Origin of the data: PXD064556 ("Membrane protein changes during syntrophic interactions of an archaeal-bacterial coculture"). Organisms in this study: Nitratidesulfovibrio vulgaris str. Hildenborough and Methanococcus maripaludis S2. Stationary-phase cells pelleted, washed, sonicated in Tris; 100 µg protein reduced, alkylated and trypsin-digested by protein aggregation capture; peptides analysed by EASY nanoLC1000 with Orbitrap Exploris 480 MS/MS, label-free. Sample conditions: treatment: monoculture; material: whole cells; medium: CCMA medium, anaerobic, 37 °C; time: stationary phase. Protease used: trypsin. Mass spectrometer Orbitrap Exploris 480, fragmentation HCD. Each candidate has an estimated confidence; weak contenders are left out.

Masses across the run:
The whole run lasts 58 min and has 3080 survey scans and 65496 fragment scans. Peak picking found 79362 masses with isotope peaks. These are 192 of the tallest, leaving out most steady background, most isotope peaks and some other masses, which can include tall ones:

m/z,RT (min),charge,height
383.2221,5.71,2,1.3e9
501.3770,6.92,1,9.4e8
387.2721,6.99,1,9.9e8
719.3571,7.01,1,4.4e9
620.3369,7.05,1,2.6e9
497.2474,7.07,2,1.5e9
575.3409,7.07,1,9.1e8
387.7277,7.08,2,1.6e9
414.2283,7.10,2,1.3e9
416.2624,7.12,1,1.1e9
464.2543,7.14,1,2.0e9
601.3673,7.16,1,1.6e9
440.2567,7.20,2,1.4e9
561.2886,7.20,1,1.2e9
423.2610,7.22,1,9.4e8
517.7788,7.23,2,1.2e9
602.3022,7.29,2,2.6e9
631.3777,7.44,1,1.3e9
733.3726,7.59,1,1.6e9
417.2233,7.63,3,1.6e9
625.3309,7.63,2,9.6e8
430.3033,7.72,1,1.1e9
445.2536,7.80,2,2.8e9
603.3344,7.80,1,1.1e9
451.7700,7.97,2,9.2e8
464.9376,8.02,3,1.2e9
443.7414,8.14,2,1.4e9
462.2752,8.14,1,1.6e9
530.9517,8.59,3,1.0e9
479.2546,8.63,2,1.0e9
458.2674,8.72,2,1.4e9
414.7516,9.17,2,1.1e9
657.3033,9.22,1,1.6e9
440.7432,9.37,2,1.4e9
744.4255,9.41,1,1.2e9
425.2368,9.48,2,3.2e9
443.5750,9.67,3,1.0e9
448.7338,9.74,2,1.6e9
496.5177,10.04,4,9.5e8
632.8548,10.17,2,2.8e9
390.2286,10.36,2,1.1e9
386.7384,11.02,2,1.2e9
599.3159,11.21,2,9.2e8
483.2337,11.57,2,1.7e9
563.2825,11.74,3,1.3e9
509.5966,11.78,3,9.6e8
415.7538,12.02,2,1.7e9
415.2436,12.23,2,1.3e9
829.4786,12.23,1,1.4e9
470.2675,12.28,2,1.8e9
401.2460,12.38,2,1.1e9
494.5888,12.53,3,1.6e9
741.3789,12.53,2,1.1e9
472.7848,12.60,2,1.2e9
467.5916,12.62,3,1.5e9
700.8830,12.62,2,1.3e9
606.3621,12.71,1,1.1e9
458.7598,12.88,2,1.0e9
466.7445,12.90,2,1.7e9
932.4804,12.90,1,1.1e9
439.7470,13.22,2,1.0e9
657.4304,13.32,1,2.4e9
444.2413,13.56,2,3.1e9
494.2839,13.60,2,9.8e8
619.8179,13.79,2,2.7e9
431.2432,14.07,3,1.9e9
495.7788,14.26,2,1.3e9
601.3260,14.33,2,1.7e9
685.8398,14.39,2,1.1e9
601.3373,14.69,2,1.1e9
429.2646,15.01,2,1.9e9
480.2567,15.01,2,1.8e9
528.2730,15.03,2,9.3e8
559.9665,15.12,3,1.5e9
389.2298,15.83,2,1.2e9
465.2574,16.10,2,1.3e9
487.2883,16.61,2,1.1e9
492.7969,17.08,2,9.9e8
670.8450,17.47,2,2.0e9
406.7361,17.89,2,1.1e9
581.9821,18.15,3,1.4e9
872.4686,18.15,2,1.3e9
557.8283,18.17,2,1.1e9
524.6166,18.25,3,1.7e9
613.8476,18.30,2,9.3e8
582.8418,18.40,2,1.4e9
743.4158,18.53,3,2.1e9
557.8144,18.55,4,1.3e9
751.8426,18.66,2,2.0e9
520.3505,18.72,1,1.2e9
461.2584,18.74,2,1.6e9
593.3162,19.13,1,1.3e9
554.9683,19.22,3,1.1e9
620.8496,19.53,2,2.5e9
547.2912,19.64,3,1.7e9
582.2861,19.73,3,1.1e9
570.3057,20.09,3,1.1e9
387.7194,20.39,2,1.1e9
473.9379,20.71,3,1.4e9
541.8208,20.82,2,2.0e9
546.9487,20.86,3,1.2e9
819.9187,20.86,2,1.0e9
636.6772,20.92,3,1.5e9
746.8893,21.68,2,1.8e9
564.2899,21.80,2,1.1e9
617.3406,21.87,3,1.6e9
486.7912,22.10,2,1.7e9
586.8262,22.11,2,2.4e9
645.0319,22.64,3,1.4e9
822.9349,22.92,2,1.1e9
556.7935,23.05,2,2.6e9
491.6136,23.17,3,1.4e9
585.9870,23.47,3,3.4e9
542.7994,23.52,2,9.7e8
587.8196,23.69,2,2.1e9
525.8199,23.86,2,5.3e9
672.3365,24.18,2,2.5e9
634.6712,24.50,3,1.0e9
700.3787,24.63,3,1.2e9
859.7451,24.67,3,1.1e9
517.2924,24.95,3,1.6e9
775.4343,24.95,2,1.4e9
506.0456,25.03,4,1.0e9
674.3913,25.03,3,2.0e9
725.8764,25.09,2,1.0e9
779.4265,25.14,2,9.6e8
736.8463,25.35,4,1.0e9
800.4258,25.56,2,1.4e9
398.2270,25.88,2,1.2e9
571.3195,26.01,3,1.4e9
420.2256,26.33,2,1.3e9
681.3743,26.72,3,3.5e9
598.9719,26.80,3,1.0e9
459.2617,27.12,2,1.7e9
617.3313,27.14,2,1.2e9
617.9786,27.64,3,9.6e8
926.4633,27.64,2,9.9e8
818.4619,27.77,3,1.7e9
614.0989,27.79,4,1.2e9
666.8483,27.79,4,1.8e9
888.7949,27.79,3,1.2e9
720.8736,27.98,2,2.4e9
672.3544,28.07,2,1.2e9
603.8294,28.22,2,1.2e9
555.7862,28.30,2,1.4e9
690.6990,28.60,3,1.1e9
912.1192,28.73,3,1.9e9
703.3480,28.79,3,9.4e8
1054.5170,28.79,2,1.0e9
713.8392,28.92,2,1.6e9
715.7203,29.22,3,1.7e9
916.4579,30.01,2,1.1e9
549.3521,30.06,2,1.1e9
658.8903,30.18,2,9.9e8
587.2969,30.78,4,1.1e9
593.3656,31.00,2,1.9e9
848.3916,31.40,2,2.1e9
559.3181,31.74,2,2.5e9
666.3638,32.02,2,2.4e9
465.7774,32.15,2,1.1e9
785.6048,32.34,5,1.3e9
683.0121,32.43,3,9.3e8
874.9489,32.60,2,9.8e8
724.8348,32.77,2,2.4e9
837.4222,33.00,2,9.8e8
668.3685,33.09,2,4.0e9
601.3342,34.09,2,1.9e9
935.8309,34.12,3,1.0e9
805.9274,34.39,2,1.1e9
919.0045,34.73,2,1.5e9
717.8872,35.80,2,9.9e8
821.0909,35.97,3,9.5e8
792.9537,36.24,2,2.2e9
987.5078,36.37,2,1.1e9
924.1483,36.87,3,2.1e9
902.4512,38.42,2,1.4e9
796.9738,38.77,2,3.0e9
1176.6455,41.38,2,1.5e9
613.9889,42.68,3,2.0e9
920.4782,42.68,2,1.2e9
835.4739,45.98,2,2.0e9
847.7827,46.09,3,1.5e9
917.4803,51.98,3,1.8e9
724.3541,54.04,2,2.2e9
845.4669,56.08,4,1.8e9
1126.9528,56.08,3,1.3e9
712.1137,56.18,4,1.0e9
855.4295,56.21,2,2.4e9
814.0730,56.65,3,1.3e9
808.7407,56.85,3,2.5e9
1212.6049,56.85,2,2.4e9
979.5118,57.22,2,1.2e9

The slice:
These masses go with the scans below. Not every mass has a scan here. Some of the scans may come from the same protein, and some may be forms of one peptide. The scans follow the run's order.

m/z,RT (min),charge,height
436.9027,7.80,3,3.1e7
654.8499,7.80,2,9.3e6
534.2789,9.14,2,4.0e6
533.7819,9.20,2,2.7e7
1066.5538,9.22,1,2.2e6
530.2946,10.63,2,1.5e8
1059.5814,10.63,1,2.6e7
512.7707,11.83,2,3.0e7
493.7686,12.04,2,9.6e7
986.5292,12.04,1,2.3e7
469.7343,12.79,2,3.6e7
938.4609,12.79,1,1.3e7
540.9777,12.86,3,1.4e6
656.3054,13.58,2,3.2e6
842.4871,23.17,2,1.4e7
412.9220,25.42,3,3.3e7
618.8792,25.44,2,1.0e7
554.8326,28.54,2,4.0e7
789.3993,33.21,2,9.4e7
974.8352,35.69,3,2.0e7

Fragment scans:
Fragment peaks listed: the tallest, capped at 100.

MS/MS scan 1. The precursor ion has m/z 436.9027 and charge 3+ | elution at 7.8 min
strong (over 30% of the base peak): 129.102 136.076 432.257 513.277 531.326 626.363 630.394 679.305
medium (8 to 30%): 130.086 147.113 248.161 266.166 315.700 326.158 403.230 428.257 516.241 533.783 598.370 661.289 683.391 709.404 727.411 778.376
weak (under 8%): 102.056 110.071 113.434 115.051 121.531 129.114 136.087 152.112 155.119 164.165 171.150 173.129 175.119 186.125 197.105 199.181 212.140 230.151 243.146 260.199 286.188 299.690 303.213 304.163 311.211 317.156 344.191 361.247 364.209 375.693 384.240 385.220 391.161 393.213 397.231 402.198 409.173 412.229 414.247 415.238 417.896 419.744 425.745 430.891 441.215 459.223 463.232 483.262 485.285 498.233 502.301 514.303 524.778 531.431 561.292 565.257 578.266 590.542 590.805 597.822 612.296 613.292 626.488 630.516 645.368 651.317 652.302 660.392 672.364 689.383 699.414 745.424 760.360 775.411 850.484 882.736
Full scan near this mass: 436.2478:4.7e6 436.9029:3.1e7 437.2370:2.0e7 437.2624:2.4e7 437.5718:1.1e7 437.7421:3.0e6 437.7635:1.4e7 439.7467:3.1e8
Best hit: GGKTDGYVVERK
Posterior probability: 99%
Source protein: Digeranylgeranylglycerophospholipid reductase (MMP0388, Q6M083) (or a close relative)
Fragment annotation:
| m/z | ion |
|---|---|
| 147.113 | y1 |
| 303.213 | y2 |
| 152.112 | y2(2+) |
| 432.257 | y3 |
| 531.326 | y4 |
| 266.166 | y4(2+) |
| 630.394 | y5 |
| 315.700 | y5(2+) |
| 397.231 | y6(2+) |
| 850.484 | y7 |
| 425.745 | y7(2+) |
| 483.262 | y8(2+) |
| 533.783 | y9(2+) |
| 597.822 | y10(2+) |
| 417.896 | y11(3+) |
| 115.051 | b2 |
| 243.146 | b3 |
| 344.191 | b4 |
| 459.223 | b5 |
| 516.241 | b6 |
| 679.305 | b7 |
| 778.376 | b8 |
| 129.102 | y1-H2O |
| 130.086 | y1-NH3 |
| 286.188 | y2-NH3 |
| 414.247 | y3-H2O |
| 514.303 | y4-NH3 |
| 524.778 | y9-H2O(2+) |
| 441.215 | b5-H2O |
| 498.233 | b6-H2O |
| 661.289 | b7-H2O |
| 760.360 | b8-H2O |
| 186.125 | int(GK) |
| 212.140 | int(KT-H2O) |
| 230.151 | int(KT) |
| 385.220 | int(VER) |
| 402.198 | int(GKTD) |
| 102.056 | imm(E) |
| 129.114 | imm(R) |
| 136.076 | imm(Y) |

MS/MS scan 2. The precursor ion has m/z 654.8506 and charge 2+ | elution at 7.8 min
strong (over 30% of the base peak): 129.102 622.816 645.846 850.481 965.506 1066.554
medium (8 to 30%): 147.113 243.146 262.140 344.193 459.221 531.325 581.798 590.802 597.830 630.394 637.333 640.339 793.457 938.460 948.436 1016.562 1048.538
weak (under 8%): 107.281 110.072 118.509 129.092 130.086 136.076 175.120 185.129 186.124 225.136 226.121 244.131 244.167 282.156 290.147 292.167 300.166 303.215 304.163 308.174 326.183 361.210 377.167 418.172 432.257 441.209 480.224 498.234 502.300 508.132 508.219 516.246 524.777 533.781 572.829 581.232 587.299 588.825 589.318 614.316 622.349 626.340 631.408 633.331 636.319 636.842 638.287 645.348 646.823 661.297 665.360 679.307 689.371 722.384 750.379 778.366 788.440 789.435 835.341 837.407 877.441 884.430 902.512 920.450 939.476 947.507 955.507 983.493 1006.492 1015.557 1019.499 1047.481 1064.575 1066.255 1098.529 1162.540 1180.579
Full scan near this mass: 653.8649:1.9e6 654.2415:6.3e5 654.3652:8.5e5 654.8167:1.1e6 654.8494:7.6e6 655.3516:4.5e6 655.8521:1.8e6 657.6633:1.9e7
Same neutral mass as scan 1, in a different charge state and at about the same time. The peaks in common include scan 1's y1, y2, y3, y4, y5, y7, y9(2+) and y10(2+).
Best hit: GGKTDGYVVERK
Posterior probability: 99%
Source protein: Digeranylgeranylglycerophospholipid reductase (MMP0388, Q6M083) (or a close relative)
Fragment annotation:
| m/z | ion |
|---|---|
| 147.113 | y1 |
| 303.215 | y2 |
| 432.257 | y3 |
| 531.325 | y4 |
| 630.394 | y5 |
| 793.457 | y6 |
| 850.481 | y7 |
| 965.506 | y8 |
| 1066.554 | y9 |
| 533.781 | y9(2+) |
| 597.830 | y10(2+) |
| 626.340 | y11(2+) |
| 243.146 | b3 |
| 344.193 | b4 |
| 459.221 | b5 |
| 516.246 | b6 |
| 679.307 | b7 |
| 877.441 | b9 |
| 1006.492 | b10 |
| 581.798 | b11(2+) |
| 129.102 | y1-H2O |
| 130.086 | y1-NH3 |
| 1048.538 | y9-H2O |
| 524.777 | y9-H2O(2+) |
| 588.825 | y10-H2O(2+) |
| 589.318 | y10-NH3(2+) |
| 225.136 | b3-H2O |
| 226.121 | b3-NH3 |
| 326.183 | b4-H2O |
| 441.209 | b5-H2O |
| 498.234 | b6-H2O |
| 661.297 | b7-H2O |
| 645.846 | precursor-H2O(2+) |
| 186.124 | int(GK) |
| 136.076 | imm(Y) |

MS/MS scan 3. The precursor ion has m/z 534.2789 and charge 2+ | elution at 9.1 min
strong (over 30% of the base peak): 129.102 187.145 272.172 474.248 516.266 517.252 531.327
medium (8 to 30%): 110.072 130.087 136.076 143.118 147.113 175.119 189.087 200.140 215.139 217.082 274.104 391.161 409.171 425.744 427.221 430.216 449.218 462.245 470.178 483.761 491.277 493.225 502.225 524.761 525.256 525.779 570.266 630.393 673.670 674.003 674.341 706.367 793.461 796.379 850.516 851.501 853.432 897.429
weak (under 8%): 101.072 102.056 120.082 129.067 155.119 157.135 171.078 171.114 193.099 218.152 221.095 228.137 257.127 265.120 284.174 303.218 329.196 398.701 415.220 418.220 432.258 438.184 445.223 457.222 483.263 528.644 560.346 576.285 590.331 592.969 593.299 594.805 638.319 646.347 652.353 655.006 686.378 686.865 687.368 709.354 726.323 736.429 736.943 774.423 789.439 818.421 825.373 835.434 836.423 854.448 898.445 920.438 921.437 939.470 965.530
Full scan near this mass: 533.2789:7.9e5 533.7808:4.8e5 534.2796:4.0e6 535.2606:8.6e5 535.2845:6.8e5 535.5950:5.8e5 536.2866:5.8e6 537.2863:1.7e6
Best hit: TDGYVVERK at M+1
Posterior probability: 90%
Source protein: Digeranylgeranylglycerophospholipid reductase (MMP0388, Q6M083) (or a close relative)
Fragment annotation:
| m/z | ion |
|---|---|
| 147.113 | y1 |
| 303.218 | y2 |
| 432.258 | y3 |
| 531.327 | y4 |
| 630.393 | y5 |
| 793.461 | y6 |
| 425.744 | y7(2+) |
| 483.263 | y8(2+) |
| 217.082 | b2 |
| 274.104 | b3 |
| 920.438 | b8 |
| 129.102 | y1-H2O |
| 130.087 | y1-NH3 |
| 474.248 | y8-H2O(2+) |
| 189.087 | a2 |
| 102.056 | imm(E) |
| 136.076 | imm(Y) |
| 483.761 | y8(2+) M+1 |
| 921.437 | b8 M+1 |

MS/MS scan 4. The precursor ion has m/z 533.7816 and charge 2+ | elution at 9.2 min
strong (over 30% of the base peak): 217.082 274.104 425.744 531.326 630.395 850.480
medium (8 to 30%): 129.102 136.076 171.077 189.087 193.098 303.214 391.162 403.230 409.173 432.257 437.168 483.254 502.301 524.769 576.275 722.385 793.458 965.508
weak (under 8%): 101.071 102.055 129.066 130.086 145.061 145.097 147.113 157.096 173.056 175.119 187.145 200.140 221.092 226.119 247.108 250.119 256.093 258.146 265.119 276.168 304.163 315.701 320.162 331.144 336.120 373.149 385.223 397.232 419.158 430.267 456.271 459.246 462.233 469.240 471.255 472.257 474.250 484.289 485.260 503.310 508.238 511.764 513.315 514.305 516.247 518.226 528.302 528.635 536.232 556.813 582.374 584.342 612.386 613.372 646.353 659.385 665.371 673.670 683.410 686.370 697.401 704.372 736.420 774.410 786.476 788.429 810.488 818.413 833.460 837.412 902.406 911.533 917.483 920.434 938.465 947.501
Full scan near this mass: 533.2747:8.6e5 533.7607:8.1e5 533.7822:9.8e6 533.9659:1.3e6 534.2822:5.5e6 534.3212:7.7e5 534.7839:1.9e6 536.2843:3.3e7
Relative to scan 1, this peptide measures about 242.14 Da lighter. The peaks in common include that scan's y3, y4, y5, y5(2+), y6(2+), y7, y7(2+) and y8(2+). Moved by the same mass: scan 1's b5 to 217.082 (b2 here), b6 to 274.104 (b3 here), b7 to 437.168 (b4 here), b8 to 536.232 (b5 here).
Best hit: TDGYVVERK
Posterior probability: 99%
Source protein: Digeranylgeranylglycerophospholipid reductase (MMP0388, Q6M083) (or a close relative)
Fragment annotation:
| m/z | ion |
|---|---|
| 147.113 | y1 |
| 303.214 | y2 |
| 432.257 | y3 |
| 531.326 | y4 |
| 630.395 | y5 |
| 315.701 | y5(2+) |
| 793.458 | y6 |
| 397.232 | y6(2+) |
| 850.480 | y7 |
| 425.744 | y7(2+) |
| 965.508 | y8 |
| 483.254 | y8(2+) |
| 217.082 | b2 |
| 274.104 | b3 |
| 437.168 | b4 |
| 536.232 | b5 |
| 129.102 | y1-H2O |
| 130.086 | y1-NH3 |
| 513.315 | y4-H2O |
| 612.386 | y5-H2O |
| 613.372 | y5-NH3 |
| 833.460 | y7-NH3 |
| 947.501 | y8-H2O |
| 474.250 | y8-H2O(2+) |
| 256.093 | b3-H2O |
| 419.158 | b4-H2O |
| 518.226 | b5-H2O |
| 189.087 | a2 |
| 409.173 | a4 |
| 508.238 | a5 |
| 145.061 | int(DG-CO) |
| 173.056 | int(DG) |
| 193.098 | int(GY-CO) |
| 221.092 | int(GY) |
| 320.162 | int(GYV) |
| 336.120 | int(DGY) |
| 385.223 | int(VER) |
| 484.289 | int(VVER) |
| 102.055 | imm(E) |
| 136.076 | imm(Y) |
Probable co-eluting peptide: GVTIDVAHKK (2+, m/z 534.32): b2 157.096, b3 258.146, y5 582.374, y6 697.401, y7 810.488, y8 911.533

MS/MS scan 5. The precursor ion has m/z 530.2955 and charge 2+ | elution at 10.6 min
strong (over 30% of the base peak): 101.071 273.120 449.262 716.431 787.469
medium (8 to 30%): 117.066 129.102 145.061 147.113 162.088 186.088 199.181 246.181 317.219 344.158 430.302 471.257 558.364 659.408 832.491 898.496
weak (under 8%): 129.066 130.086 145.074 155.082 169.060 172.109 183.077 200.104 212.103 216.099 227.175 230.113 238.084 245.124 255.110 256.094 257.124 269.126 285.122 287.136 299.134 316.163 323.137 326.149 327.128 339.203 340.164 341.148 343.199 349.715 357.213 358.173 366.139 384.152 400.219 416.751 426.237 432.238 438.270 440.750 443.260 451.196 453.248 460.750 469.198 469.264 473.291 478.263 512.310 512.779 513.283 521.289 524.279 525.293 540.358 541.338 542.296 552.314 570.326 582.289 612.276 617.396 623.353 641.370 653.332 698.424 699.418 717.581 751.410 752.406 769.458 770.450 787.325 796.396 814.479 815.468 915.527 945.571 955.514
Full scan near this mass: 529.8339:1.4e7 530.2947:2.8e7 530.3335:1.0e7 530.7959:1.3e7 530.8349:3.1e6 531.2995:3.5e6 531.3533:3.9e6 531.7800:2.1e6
Best hit: SGQAGTQIAVK
Posterior probability: 99%
Source protein: Digeranylgeranylglycerophospholipid reductase (MMP0388, Q6M083) (or a close relative)
Fragment annotation:
| m/z | ion |
|---|---|
| 147.113 | y1 |
| 246.181 | y2 |
| 317.219 | y3 |
| 430.302 | y4 |
| 558.364 | y5 |
| 659.408 | y6 |
| 716.431 | y7 |
| 787.469 | y8 |
| 915.527 | y9 |
| 145.061 | b2 |
| 273.120 | b3 |
| 344.158 | b4 |
| 129.102 | y1-H2O |
| 130.086 | y1-NH3 |
| 541.338 | y5-NH3 |
| 698.424 | y7-H2O |
| 349.715 | y7-H2O(2+) |
| 769.458 | y8-H2O |
| 898.496 | y9-NH3 |
| 449.262 | y9-H2O(2+) |
| 955.514 | y10-NH3 |
| 478.263 | y10-NH3(2+) |
| 255.110 | b3-H2O |
| 256.094 | b3-NH3 |
| 326.149 | b4-H2O |
| 327.128 | b4-NH3 |
| 384.152 | b5-NH3 |
| 612.276 | b7-H2O |
| 796.396 | b9-H2O |
| 117.066 | a2 |
| 245.124 | a3 |
| 316.163 | a4 |
| 521.289 | precursor-H2O(2+) |
| 129.066 | int(AG) |
| 172.109 | int(QA-CO) |
| 186.088 | int(GQ) |
| 200.104 | int(QA) |
| 212.103 | int(TQ-H2O) |
| 230.113 | int(TQ) |
| 257.124 | int(GQA) |
| 269.126 | int(GTQ-H2O) |
| 287.136 | int(GTQ) |
| 343.199 | int(TQI) |
| 358.173 | int(QAGT) |
| 400.219 | int(GTQI) |
| 101.071 | imm(Q) |

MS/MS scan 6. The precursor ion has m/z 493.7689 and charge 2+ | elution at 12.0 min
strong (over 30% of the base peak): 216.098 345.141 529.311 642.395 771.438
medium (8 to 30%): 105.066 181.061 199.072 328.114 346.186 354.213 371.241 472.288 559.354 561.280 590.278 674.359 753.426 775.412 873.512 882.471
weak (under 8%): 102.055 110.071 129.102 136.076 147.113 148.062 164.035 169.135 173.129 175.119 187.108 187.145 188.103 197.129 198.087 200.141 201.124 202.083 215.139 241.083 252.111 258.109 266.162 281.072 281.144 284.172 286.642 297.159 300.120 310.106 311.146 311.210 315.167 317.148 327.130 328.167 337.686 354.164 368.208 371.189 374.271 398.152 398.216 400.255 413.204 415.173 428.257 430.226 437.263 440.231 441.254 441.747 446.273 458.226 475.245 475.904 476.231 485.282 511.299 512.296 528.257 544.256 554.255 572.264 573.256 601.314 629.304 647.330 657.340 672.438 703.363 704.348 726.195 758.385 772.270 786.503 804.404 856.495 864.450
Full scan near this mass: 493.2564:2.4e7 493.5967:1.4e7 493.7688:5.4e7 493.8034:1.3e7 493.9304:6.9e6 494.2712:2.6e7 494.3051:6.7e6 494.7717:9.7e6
Best hit: SQEIGTPVR
Posterior probability: 99%
Source protein: Digeranylgeranylglycerophospholipid reductase (MMP0388, Q6M083) (or a close relative)
Fragment annotation:
| m/z | ion |
|---|---|
| 175.119 | y1 |
| 371.241 | y3 |
| 472.288 | y4 |
| 529.311 | y5 |
| 642.395 | y6 |
| 771.438 | y7 |
| 216.098 | b2 |
| 345.141 | b3 |
| 458.226 | b4 |
| 354.213 | y3-NH3 |
| 511.299 | y5-H2O |
| 753.426 | y7-H2O |
| 882.471 | y8-NH3 |
| 198.087 | b2-H2O |
| 199.072 | b2-NH3 |
| 327.130 | b3-H2O |
| 328.114 | b3-NH3 |
| 188.103 | a2 |
| 317.148 | a3 |
| 169.135 | int(PV-CO) |
| 197.129 | int(PV) |
| 258.109 | int(QE) |
| 102.055 | imm(E) |
Probable co-eluting peptide: KGTSTDITLYNHK (3+, m/z 493.26): y1 147.113, y2 284.172, y3 398.216, y4 561.280, b6 590.278, y5 674.359, b7 703.363, y6 775.412

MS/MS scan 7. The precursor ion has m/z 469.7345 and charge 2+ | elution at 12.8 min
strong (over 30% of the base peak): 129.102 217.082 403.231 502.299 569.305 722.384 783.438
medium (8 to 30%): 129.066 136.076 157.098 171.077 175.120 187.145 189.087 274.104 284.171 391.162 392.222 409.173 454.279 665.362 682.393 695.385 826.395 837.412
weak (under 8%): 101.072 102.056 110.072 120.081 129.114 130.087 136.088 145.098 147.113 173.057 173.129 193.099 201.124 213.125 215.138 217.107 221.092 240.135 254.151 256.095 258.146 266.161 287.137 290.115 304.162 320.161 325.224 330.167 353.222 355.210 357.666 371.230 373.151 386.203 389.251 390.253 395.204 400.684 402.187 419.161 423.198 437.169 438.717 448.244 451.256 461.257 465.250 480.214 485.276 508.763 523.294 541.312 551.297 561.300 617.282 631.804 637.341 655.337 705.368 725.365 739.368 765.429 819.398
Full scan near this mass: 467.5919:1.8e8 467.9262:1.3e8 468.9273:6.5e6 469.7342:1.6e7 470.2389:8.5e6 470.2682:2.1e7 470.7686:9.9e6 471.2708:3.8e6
Compared with scan 4, this peptide measures about 128.09 Da lighter. The peaks in common include that scan's b2, b3 and b4. Moved by the same mass: scan 4's y2 to 175.120 (y1 here), y3 to 304.162 (y2 here), y4 to 403.231 (y3 here), y5 to 502.299 (y4 here), y6 to 665.362 (y5 here).
Best hit: TDGYVVER
Posterior probability: 99%
Source protein: Digeranylgeranylglycerophospholipid reductase (MMP0388, Q6M083) (or a close relative)
Fragment annotation:
| m/z | ion |
|---|---|
| 175.120 | y1 |
| 304.162 | y2 |
| 403.231 | y3 |
| 502.299 | y4 |
| 665.362 | y5 |
| 722.384 | y6 |
| 837.412 | y7 |
| 217.082 | b2 |
| 274.104 | b3 |
| 437.169 | b4 |
| 287.137 | y2-NH3 |
| 386.203 | y3-NH3 |
| 485.276 | y4-NH3 |
| 819.398 | y7-H2O |
| 256.095 | b3-H2O |
| 419.161 | b4-H2O |
| 189.087 | a2 |
| 409.173 | a4 |
| 173.057 | int(DG) |
| 193.099 | int(GY-CO) |
| 221.092 | int(GY) |
| 320.161 | int(GYV) |
| 102.056 | imm(E) |
| 129.114 | imm(R) |
| 136.076 | imm(Y) |
Probable co-eluting peptide: GVTIDVAHK (2+, m/z 470.27): y1 147.113, b2 157.098, b3 258.146, y2 284.171, y3 355.210, b4 371.230, y4 454.279, y5 569.305, y6 682.393, y7 783.438

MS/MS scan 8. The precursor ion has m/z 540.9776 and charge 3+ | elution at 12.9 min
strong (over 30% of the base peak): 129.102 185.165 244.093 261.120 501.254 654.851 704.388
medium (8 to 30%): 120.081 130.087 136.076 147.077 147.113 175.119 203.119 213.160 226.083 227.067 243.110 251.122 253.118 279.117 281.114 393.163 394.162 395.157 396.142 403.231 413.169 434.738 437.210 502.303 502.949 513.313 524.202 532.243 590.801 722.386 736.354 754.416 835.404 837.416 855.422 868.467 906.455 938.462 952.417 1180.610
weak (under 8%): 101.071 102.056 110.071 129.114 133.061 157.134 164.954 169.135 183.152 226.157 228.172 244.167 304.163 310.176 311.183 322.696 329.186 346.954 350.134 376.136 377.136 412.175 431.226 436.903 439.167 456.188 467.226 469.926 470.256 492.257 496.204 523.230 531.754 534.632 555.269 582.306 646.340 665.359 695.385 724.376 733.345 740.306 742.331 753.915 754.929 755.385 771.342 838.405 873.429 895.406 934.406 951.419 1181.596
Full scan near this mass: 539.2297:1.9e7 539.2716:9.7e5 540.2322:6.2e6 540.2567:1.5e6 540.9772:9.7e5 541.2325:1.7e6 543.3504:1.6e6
Best hit: IVVKGGKTDGYVVER at M+1
Posterior probability: 99%
Source protein: Digeranylgeranylglycerophospholipid reductase (MMP0388, Q6M083)
Fragment annotation:
| m/z | ion |
|---|---|
| 175.119 | y1 |
| 304.163 | y2 |
| 403.231 | y3 |
| 502.303 | y4 |
| 665.359 | y5 |
| 722.386 | y6 |
| 837.416 | y7 |
| 938.462 | y8 |
| 1180.610 | y11 |
| 590.801 | y11(2+) |
| 654.851 | y12(2+) |
| 436.903 | y12(3+) |
| 704.388 | y13(2+) |
| 469.926 | y13(3+) |
| 753.915 | y14(2+) |
| 502.949 | y14(3+) |
| 213.160 | b2 |
| 646.340 | y12-NH3(2+) |
| 695.385 | y13-H2O(2+) |
| 185.165 | a2 |
| 534.632 | precursor-H2O(3+) |
| 102.056 | imm(E) |
| 129.114 | imm(R) |
| 136.076 | imm(Y) |
| 470.256 | y13(3+) M+1 |
| 754.416 | y14(2+) M+1 |

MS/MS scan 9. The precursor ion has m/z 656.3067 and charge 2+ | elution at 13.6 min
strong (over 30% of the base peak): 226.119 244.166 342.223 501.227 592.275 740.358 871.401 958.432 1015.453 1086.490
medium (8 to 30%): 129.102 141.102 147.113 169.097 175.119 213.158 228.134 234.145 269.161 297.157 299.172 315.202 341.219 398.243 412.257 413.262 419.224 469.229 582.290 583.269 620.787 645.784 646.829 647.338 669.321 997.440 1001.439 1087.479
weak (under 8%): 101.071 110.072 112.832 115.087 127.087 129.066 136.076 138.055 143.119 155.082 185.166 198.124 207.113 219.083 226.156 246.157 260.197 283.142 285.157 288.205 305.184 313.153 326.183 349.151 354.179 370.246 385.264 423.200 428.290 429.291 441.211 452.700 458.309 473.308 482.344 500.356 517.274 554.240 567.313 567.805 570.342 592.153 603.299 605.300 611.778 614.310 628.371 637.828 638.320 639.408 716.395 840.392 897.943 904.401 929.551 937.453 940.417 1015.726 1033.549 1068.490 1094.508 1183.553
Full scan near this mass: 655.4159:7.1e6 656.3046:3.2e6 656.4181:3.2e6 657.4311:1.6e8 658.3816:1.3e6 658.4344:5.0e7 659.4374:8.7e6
Best hit: AGPAGSMASYNASK
Posterior probability: 99%
Source protein: Digeranylgeranylglycerophospholipid reductase (MMP0388, Q6M083) (or a close relative)
Fragment annotation:
| m/z | ion |
|---|---|
| 147.113 | y1 |
| 234.145 | y2 |
| 305.184 | y3 |
| 419.224 | y4 |
| 582.290 | y5 |
| 669.321 | y6 |
| 740.358 | y7 |
| 871.401 | y8 |
| 958.432 | y9 |
| 1015.453 | y10 |
| 1086.490 | y11 |
| 1183.553 | y12 |
| 592.275 | y12(2+) |
| 620.787 | y13(2+) |
| 129.066 | b2 |
| 226.119 | b3 |
| 297.157 | b4 |
| 354.179 | b5 |
| 441.211 | b6 |
| 129.102 | y1-H2O |
| 940.417 | y9-H2O |
| 997.440 | y10-H2O |
| 1068.490 | y11-H2O |
| 583.269 | y12-H2O(2+) |
| 611.778 | y13-H2O(2+) |
| 423.200 | b6-H2O |
| 554.240 | b7-H2O |
| 101.071 | a2 |
| 198.124 | a3 |
| 269.161 | a4 |
| 326.183 | a5 |
| 127.087 | int(GP-CO) |
| 141.102 | int(PA-CO) |
| 155.082 | int(GP) |
| 169.097 | int(PA) |
| 283.142 | int(GPAG) |
| 313.153 | int(PAGS) |
| 349.151 | int(YNA) |
| 136.076 | imm(Y) |

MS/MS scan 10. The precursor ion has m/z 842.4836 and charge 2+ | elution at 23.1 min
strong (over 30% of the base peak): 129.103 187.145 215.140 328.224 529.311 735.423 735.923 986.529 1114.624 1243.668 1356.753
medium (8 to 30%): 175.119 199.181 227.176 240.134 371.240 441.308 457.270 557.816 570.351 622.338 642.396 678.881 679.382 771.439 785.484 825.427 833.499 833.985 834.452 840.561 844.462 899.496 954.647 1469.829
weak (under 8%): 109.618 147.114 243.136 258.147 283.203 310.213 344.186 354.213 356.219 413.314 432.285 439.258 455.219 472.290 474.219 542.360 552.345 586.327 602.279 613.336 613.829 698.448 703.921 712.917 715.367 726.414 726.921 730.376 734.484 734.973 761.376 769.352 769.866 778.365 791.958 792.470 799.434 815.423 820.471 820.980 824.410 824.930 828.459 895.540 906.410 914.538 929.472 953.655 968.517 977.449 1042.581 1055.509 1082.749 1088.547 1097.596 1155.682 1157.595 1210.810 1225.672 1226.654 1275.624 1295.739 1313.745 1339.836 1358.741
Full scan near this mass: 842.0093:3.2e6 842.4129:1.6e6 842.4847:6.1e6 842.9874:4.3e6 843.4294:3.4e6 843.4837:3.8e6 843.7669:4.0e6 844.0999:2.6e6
Against scan 6, the neutral mass is about 697.43 Da heavier. The peaks in common include that scan's y1, y3, y4, y5, y6 and y7. Shifted by that mass: that scan's b3 to 1042.581 (b9 here).
Best hit: TLLIEKSQEIGTPVR
Posterior probability: 90%
Source protein: Digeranylgeranylglycerophospholipid reductase (MMP0388, Q6M083) (or a close relative)
Fragment annotation:
| m/z | ion |
|---|---|
| 175.119 | y1 |
| 371.240 | y3 |
| 472.290 | y4 |
| 529.311 | y5 |
| 642.396 | y6 |
| 771.439 | y7 |
| 899.496 | y8 |
| 986.529 | y9 |
| 1114.624 | y10 |
| 557.816 | y10(2+) |
| 1243.668 | y11 |
| 622.338 | y11(2+) |
| 1356.753 | y12 |
| 678.881 | y12(2+) |
| 1469.829 | y13 |
| 735.423 | y13(2+) |
| 791.958 | y14(2+) |
| 215.140 | b2 |
| 328.224 | b3 |
| 441.308 | b4 |
| 570.351 | b5 |
| 698.448 | b6 |
| 785.484 | b7 |
| 457.270 | b8(2+) |
| 1042.581 | b9 |
| 1313.745 | b12 |
| 354.213 | y3-NH3 |
| 968.517 | y9-H2O |
| 1097.596 | y10-NH3 |
| 613.336 | y11-H2O(2+) |
| 613.829 | y11-NH3(2+) |
| 726.414 | y13-H2O(2+) |
| 310.213 | b3-H2O |
| 552.345 | b5-H2O |
| 187.145 | a2 |
| 413.314 | a4 |
| 542.360 | a5 |
| 199.181 | int(LL-CO) |
| 227.176 | int(LL) |
| 240.134 | int(EK-H2O) |
| 243.136 | int(IE) |
| 258.147 | int(EK) |
| 356.219 | int(LIE) |
| 679.382 | y12(2+) M+1 |
| 726.921 | y13-H2O(2+) M+1 |
| 735.923 | y13(2+) M+1 |

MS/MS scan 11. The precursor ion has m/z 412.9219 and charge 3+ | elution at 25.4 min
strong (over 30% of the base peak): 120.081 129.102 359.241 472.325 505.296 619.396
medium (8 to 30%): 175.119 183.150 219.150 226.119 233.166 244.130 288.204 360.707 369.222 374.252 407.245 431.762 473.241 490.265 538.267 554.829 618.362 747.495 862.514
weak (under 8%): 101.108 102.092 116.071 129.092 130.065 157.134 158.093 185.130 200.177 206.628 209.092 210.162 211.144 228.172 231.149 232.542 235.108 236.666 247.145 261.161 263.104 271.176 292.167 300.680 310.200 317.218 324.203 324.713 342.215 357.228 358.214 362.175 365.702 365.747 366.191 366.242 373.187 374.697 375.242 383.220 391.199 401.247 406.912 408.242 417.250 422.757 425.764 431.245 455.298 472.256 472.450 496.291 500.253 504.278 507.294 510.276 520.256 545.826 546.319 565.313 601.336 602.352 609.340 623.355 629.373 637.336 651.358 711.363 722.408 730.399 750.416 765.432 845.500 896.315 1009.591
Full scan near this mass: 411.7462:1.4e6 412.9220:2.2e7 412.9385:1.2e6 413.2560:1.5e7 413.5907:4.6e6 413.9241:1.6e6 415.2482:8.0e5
Best hit: KVFDKFLAIR
Posterior probability: 99%
Source protein: Digeranylgeranylglycerophospholipid reductase (MMP0388, Q6M083)
Fragment annotation:
| m/z | ion |
|---|---|
| 175.119 | y1 |
| 288.204 | y2 |
| 359.241 | y3 |
| 472.325 | y4 |
| 236.666 | y4(2+) |
| 619.396 | y5 |
| 310.200 | y5(2+) |
| 747.495 | y6 |
| 374.252 | y6(2+) |
| 862.514 | y7 |
| 431.762 | y7(2+) |
| 1009.591 | y8 |
| 505.296 | y8(2+) |
| 554.829 | y9(2+) |
| 228.172 | b2 |
| 375.242 | b3 |
| 490.265 | b4 |
| 618.362 | b5 |
| 765.432 | b6 |
| 383.220 | b6(2+) |
| 158.093 | y1-NH3 |
| 271.176 | y2-NH3 |
| 342.215 | y3-NH3 |
| 455.298 | y4-NH3 |
| 845.500 | y7-NH3 |
| 422.757 | y7-H2O(2+) |
| 496.291 | y8-H2O(2+) |
| 545.826 | y9-H2O(2+) |
| 546.319 | y9-NH3(2+) |
| 210.162 | b2-H2O |
| 211.144 | b2-NH3 |
| 357.228 | b3-H2O |
| 358.214 | b3-NH3 |
| 472.256 | b4-H2O |
| 473.241 | b4-NH3 |
| 601.336 | b5-NH3 |
| 300.680 | b5-H2O(2+) |
| 431.245 | b7-NH3(2+) |
| 101.108 | a1 |
| 200.177 | a2 |
| 406.912 | precursor-H2O(3+) |
| 407.245 | precursor-NH3(3+) |
| 157.134 | int(LA-CO) |
| 185.130 | int(LA) |
| 219.150 | int(VF-CO) |
| 233.166 | int(FL-CO) |
| 235.108 | int(FD-CO) |
| 244.130 | int(DK) |
| 247.145 | int(VF) |
| 261.161 | int(FL) |
| 263.104 | int(FD) |
| 362.175 | int(VFD) |
| 391.199 | int(FDK) |
| 538.267 | int(FDKF) |
| 120.081 | imm(F) |

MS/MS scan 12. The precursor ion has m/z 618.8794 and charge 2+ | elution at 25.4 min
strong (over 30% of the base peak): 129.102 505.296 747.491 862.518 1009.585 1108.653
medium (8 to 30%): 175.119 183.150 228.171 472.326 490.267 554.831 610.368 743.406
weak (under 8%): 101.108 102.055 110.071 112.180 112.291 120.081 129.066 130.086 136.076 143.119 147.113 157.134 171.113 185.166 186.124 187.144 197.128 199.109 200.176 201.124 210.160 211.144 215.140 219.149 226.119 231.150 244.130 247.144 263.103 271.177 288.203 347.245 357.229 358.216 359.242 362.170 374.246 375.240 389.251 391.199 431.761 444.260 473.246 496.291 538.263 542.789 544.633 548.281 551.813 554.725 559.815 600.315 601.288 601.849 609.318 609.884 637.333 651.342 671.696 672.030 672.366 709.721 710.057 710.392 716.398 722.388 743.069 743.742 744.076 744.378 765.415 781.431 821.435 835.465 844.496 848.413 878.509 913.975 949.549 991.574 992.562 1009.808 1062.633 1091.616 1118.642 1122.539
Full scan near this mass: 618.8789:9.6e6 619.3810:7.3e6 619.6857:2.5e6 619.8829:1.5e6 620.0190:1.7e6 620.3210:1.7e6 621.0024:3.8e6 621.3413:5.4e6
Same neutral mass as scan 11, in a different charge state and at about the same time. Recurring here: that scan's y4, y6, y6(2+), y7, y7(2+), y8, y8(2+) and y9(2+).
Best hit: KVFDKFLAIR
Posterior probability: 98%
Source protein: Digeranylgeranylglycerophospholipid reductase (MMP0388, Q6M083)
Fragment annotation:
| m/z | ion |
|---|---|
| 175.119 | y1 |
| 288.203 | y2 |
| 359.242 | y3 |
| 472.326 | y4 |
| 747.491 | y6 |
| 374.246 | y6(2+) |
| 862.518 | y7 |
| 431.761 | y7(2+) |
| 1009.585 | y8 |
| 505.296 | y8(2+) |
| 1108.653 | y9 |
| 554.831 | y9(2+) |
| 228.171 | b2 |
| 375.240 | b3 |
| 490.267 | b4 |
| 878.509 | b7 |
| 949.549 | b8 |
| 1062.633 | b9 |
| 271.177 | y2-NH3 |
| 991.574 | y8-H2O |
| 992.562 | y8-NH3 |
| 496.291 | y8-H2O(2+) |
| 1091.616 | y9-NH3 |
| 210.160 | b2-H2O |
| 211.144 | b2-NH3 |
| 357.229 | b3-H2O |
| 358.216 | b3-NH3 |
| 473.246 | b4-NH3 |
| 101.108 | a1 |
| 200.176 | a2 |
| 347.245 | a3 |
| 610.368 | precursor-NH3(2+) |
| 219.149 | int(VF-CO) |
| 244.130 | int(DK) |
| 247.144 | int(VF) |
| 263.103 | int(FD) |
| 362.170 | int(VFD) |
| 391.199 | int(FDK) |
| 120.081 | imm(F) |

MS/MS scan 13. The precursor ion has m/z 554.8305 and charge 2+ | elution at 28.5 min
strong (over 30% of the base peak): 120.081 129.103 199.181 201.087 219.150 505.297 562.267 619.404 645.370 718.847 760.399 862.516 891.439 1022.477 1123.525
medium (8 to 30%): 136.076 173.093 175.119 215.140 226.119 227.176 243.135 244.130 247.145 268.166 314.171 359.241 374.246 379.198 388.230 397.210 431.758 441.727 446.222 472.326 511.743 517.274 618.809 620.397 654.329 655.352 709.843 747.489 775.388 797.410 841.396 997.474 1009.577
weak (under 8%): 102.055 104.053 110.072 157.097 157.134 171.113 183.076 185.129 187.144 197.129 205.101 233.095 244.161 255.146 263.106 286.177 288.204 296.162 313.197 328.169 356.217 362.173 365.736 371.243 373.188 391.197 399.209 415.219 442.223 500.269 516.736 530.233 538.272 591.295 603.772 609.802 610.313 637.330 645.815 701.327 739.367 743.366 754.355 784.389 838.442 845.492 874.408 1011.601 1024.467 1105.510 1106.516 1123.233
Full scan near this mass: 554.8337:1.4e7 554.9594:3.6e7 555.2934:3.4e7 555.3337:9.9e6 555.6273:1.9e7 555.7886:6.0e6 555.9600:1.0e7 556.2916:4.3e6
Relative to scan 11, this peptide measures about 128.10 Da lighter. Recurring here: that scan's y4, y5, y6, y6(2+), y7, y7(2+), y8 and y8(2+). Moved by the same mass: that scan's b3 to 247.145 (b2 here), b4 to 362.173 (b3 here), b6 to 637.330 (b5 here).
Best hit: VFDKFLAIR
Posterior probability: 99%
Source protein: Digeranylgeranylglycerophospholipid reductase (MMP0388, Q6M083)
Fragment annotation:
| m/z | ion |
|---|---|
| 175.119 | y1 |
| 288.204 | y2 |
| 359.241 | y3 |
| 472.326 | y4 |
| 619.404 | y5 |
| 747.489 | y6 |
| 374.246 | y6(2+) |
| 862.516 | y7 |
| 431.758 | y7(2+) |
| 1009.577 | y8 |
| 505.297 | y8(2+) |
| 247.145 | b2 |
| 362.173 | b3 |
| 637.330 | b5 |
| 365.736 | y6-NH3(2+) |
| 845.492 | y7-NH3 |
| 219.150 | a2 |
| 391.197 | int(FDK) |
| 120.081 | imm(F) |
Probable co-eluting peptide: IIEALTMMDKENVR (3+, m/z 554.96): b2 227.176, b3 356.217, y3 388.230, y4 517.274, y5 645.370, y6 760.399, y7 891.439, y8 1022.477, y9 1123.525

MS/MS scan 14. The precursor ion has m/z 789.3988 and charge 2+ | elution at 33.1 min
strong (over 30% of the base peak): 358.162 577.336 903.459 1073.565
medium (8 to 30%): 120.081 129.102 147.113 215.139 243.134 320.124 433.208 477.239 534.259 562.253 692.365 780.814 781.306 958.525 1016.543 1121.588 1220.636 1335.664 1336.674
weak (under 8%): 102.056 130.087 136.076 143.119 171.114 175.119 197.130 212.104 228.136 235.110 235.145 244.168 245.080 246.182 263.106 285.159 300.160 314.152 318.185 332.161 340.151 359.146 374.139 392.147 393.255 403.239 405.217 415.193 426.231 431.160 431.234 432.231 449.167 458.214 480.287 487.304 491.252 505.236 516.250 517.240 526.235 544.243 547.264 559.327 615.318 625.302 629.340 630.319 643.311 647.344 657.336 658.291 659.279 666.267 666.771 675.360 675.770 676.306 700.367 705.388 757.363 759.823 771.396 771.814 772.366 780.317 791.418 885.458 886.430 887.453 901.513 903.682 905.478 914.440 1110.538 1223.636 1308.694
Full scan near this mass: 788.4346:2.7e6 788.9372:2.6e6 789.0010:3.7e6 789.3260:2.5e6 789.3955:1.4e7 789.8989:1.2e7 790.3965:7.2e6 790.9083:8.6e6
Best hit: LEDFGINPDPSFVK
Posterior probability: 99%
Source protein: Digeranylgeranylglycerophospholipid reductase (MMP0388, Q6M083)
Fragment annotation:
| m/z | ion |
|---|---|
| 147.113 | y1 |
| 246.182 | y2 |
| 393.255 | y3 |
| 480.287 | y4 |
| 577.336 | y5 |
| 692.365 | y6 |
| 903.459 | y8 |
| 1016.543 | y9 |
| 1073.565 | y10 |
| 1220.636 | y11 |
| 1335.664 | y12 |
| 243.134 | b2 |
| 358.162 | b3 |
| 505.236 | b4 |
| 562.253 | b5 |
| 886.430 | b8 |
| 129.102 | y1-H2O |
| 130.087 | y1-NH3 |
| 559.327 | y5-H2O |
| 771.396 | y7-H2O |
| 885.458 | y8-H2O |
| 340.151 | b3-H2O |
| 544.243 | b5-H2O |
| 215.139 | a2 |
| 477.239 | a4 |
| 534.259 | a5 |
| 143.119 | int(GI-CO) |
| 171.114 | int(GI) |
| 212.104 | int(NP) |
| 228.136 | int(IN) |
| 235.110 | int(SF) |
| 263.106 | int(DF) |
| 314.152 | int(PSF-H2O) |
| 320.124 | int(DFG) |
| 332.161 | int(PSF) |
| 392.147 | int(EDF) |
| 433.208 | int(DFGI) |
| 449.167 | int(EDFG) |
| 643.311 | int(PDPSFV) |
| 102.056 | imm(E) |
| 120.081 | imm(F) |
| 1336.674 | y12 M+1 |

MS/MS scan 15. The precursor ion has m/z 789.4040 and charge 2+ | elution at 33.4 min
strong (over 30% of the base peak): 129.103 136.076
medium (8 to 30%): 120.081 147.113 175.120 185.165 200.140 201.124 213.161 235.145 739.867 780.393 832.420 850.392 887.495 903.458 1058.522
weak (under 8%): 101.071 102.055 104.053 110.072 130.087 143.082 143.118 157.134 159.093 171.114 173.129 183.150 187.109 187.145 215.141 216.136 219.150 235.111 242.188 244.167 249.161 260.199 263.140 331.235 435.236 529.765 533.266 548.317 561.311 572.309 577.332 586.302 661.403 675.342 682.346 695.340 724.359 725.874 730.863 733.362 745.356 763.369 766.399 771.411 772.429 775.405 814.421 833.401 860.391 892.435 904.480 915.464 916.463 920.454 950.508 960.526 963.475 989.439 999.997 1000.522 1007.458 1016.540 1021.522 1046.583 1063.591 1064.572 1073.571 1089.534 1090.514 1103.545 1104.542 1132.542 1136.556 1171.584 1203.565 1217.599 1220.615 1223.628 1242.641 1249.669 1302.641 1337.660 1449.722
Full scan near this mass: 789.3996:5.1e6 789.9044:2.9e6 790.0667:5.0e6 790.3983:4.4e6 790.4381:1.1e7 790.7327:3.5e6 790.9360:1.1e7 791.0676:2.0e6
The same precursor as scan 14 and at about the same time. Shared peaks include scan 14's y1, y5, y8, y9, y10 and y11.
Best hit: LEDFGINPDPSFVK
Posterior probability: 90%
Source protein: Digeranylgeranylglycerophospholipid reductase (MMP0388, Q6M083)
Fragment annotation:
| m/z | ion |
|---|---|
| 147.113 | y1 |
| 577.332 | y5 |
| 903.458 | y8 |
| 1016.540 | y9 |
| 1073.571 | y10 |
| 1220.615 | y11 |
| 675.342 | b6 |
| 129.103 | y1-H2O |
| 130.087 | y1-NH3 |
| 771.411 | y7-H2O |
| 215.141 | a2 |
| 780.393 | precursor-H2O(2+) |
| 102.055 | imm(E) |
| 120.081 | imm(F) |
Probable co-eluting peptide: AAEDKFGLPEIAYISTESKQGN (3+, m/z 790.06): b2 143.082, y5 533.266, b8 832.420, y8 850.392, y9 963.475, b10 1058.522, b12 1242.641

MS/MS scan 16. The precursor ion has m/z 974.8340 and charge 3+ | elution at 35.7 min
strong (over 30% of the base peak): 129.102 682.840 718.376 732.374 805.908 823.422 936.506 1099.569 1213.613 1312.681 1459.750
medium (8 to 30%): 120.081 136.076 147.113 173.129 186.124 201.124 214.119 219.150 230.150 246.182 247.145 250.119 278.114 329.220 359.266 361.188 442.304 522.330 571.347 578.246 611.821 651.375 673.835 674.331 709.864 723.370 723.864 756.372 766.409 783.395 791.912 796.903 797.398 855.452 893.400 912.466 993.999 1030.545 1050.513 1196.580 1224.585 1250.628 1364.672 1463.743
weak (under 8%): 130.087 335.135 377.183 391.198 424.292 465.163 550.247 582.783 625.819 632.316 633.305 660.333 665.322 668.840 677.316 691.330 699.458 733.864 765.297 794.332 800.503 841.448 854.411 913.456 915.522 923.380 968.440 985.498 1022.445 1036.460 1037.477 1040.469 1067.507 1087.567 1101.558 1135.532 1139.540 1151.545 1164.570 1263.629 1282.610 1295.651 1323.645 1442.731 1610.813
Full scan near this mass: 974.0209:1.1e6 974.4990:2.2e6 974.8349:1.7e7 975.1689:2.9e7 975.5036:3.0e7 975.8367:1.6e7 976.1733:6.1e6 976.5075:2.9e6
Best hit: VTKIEKTDDGYNVFVNYLGDEYIVK
Posterior probability: 99%
Source protein: Digeranylgeranylglycerophospholipid reductase (MMP0388, Q6M083)
Fragment annotation:
| m/z | ion |
|---|---|
| 147.113 | y1 |
| 246.182 | y2 |
| 359.266 | y3 |
| 522.330 | y4 |
| 651.375 | y5 |
| 823.422 | y7 |
| 936.506 | y8 |
| 1099.569 | y9 |
| 1213.613 | y10 |
| 1312.681 | y11 |
| 1459.750 | y12 |
| 201.124 | b2 |
| 329.220 | b3 |
| 442.304 | b4 |
| 571.347 | b5 |
| 915.522 | b8 |
| 1030.545 | b9 |
| 1087.567 | b10 |
| 1250.628 | b11 |
| 625.819 | b11(2+) |
| 1364.672 | b12 |
| 682.840 | b12(2+) |
| 1463.743 | b13 |
| 732.374 | b13(2+) |
| 1610.813 | b14 |
| 805.908 | b14(2+) |
| 912.466 | b16(2+) |
| 993.999 | b17(2+) |
| 1282.610 | b22(2+) |
| 129.102 | y1-H2O |
| 130.087 | y1-NH3 |
| 1196.580 | y10-NH3 |
| 1295.651 | y11-NH3 |
| 1442.731 | y12-NH3 |
| 424.292 | b4-H2O |
| 673.835 | b12-H2O(2+) |
| 674.331 | b12-NH3(2+) |
| 723.370 | b13-H2O(2+) |
| 723.864 | b13-NH3(2+) |
| 796.903 | b14-H2O(2+) |
| 797.398 | b14-NH3(2+) |
| 173.129 | a2 |
| 186.124 | int(NV-CO) |
| 214.119 | int(NV) |
| 219.150 | int(VF-CO) |
| 230.150 | int(TK) |
| 247.145 | int(VF) |
| 250.119 | int(YN-CO) |
| 278.114 | int(YN) |
| 335.135 | int(GYN) |
| 361.188 | int(NVF) |
| 377.183 | int(YNV) |
| 391.198 | int(NYL) |
| 465.163 | int(GDEY) |
| 120.081 | imm(F) |
| 136.076 | imm(Y) |

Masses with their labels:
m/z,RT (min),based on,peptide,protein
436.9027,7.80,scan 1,GGKTDGYVVERK,MMP0388 (or a close relative)
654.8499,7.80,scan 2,GGKTDGYVVERK,MMP0388 (or a close relative)
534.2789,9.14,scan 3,TDGYVVERK at M+1,MMP0388 (or a close relative)
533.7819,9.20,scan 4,TDGYVVERK,MMP0388 (or a close relative)
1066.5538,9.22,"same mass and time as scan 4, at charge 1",TDGYVVERK,MMP0388 (or a close relative)
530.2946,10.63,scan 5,SGQAGTQIAVK,MMP0388 (or a close relative)
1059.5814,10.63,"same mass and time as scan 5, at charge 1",SGQAGTQIAVK,MMP0388 (or a close relative)
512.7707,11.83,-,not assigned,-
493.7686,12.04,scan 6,SQEIGTPVR,MMP0388 (or a close relative)
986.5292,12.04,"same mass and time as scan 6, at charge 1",SQEIGTPVR,MMP0388 (or a close relative)
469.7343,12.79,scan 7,TDGYVVER,MMP0388 (or a close relative)
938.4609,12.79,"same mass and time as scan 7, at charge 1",TDGYVVER,MMP0388 (or a close relative)
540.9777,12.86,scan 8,IVVKGGKTDGYVVER at M+1,MMP0388
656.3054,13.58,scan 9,AGPAGSMASYNASK,MMP0388 (or a close relative)
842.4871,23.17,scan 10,TLLIEKSQEIGTPVR,MMP0388 (or a close relative)
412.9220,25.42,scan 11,KVFDKFLAIR,MMP0388
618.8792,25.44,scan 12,KVFDKFLAIR,MMP0388
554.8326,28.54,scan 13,VFDKFLAIR,MMP0388
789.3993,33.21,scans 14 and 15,LEDFGINPDPSFVK,MMP0388
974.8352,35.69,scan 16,VTKIEKTDDGYNVFVNYLGDEYIVK,MMP0388

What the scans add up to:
- Scans 1, 2, 3, 4, 5, 6, 7, 8, 9, 10, 11, 12, 13, 14, 15 and 16: 12 peptides of Digeranylgeranylglycerophospholipid reductase (MMP0388, Q6M083). These scans cover residues 15-28, 33-47, 55-68, 84-119 and 122-146 of its 390 residues. 7 of the peptides could also come from a close relative.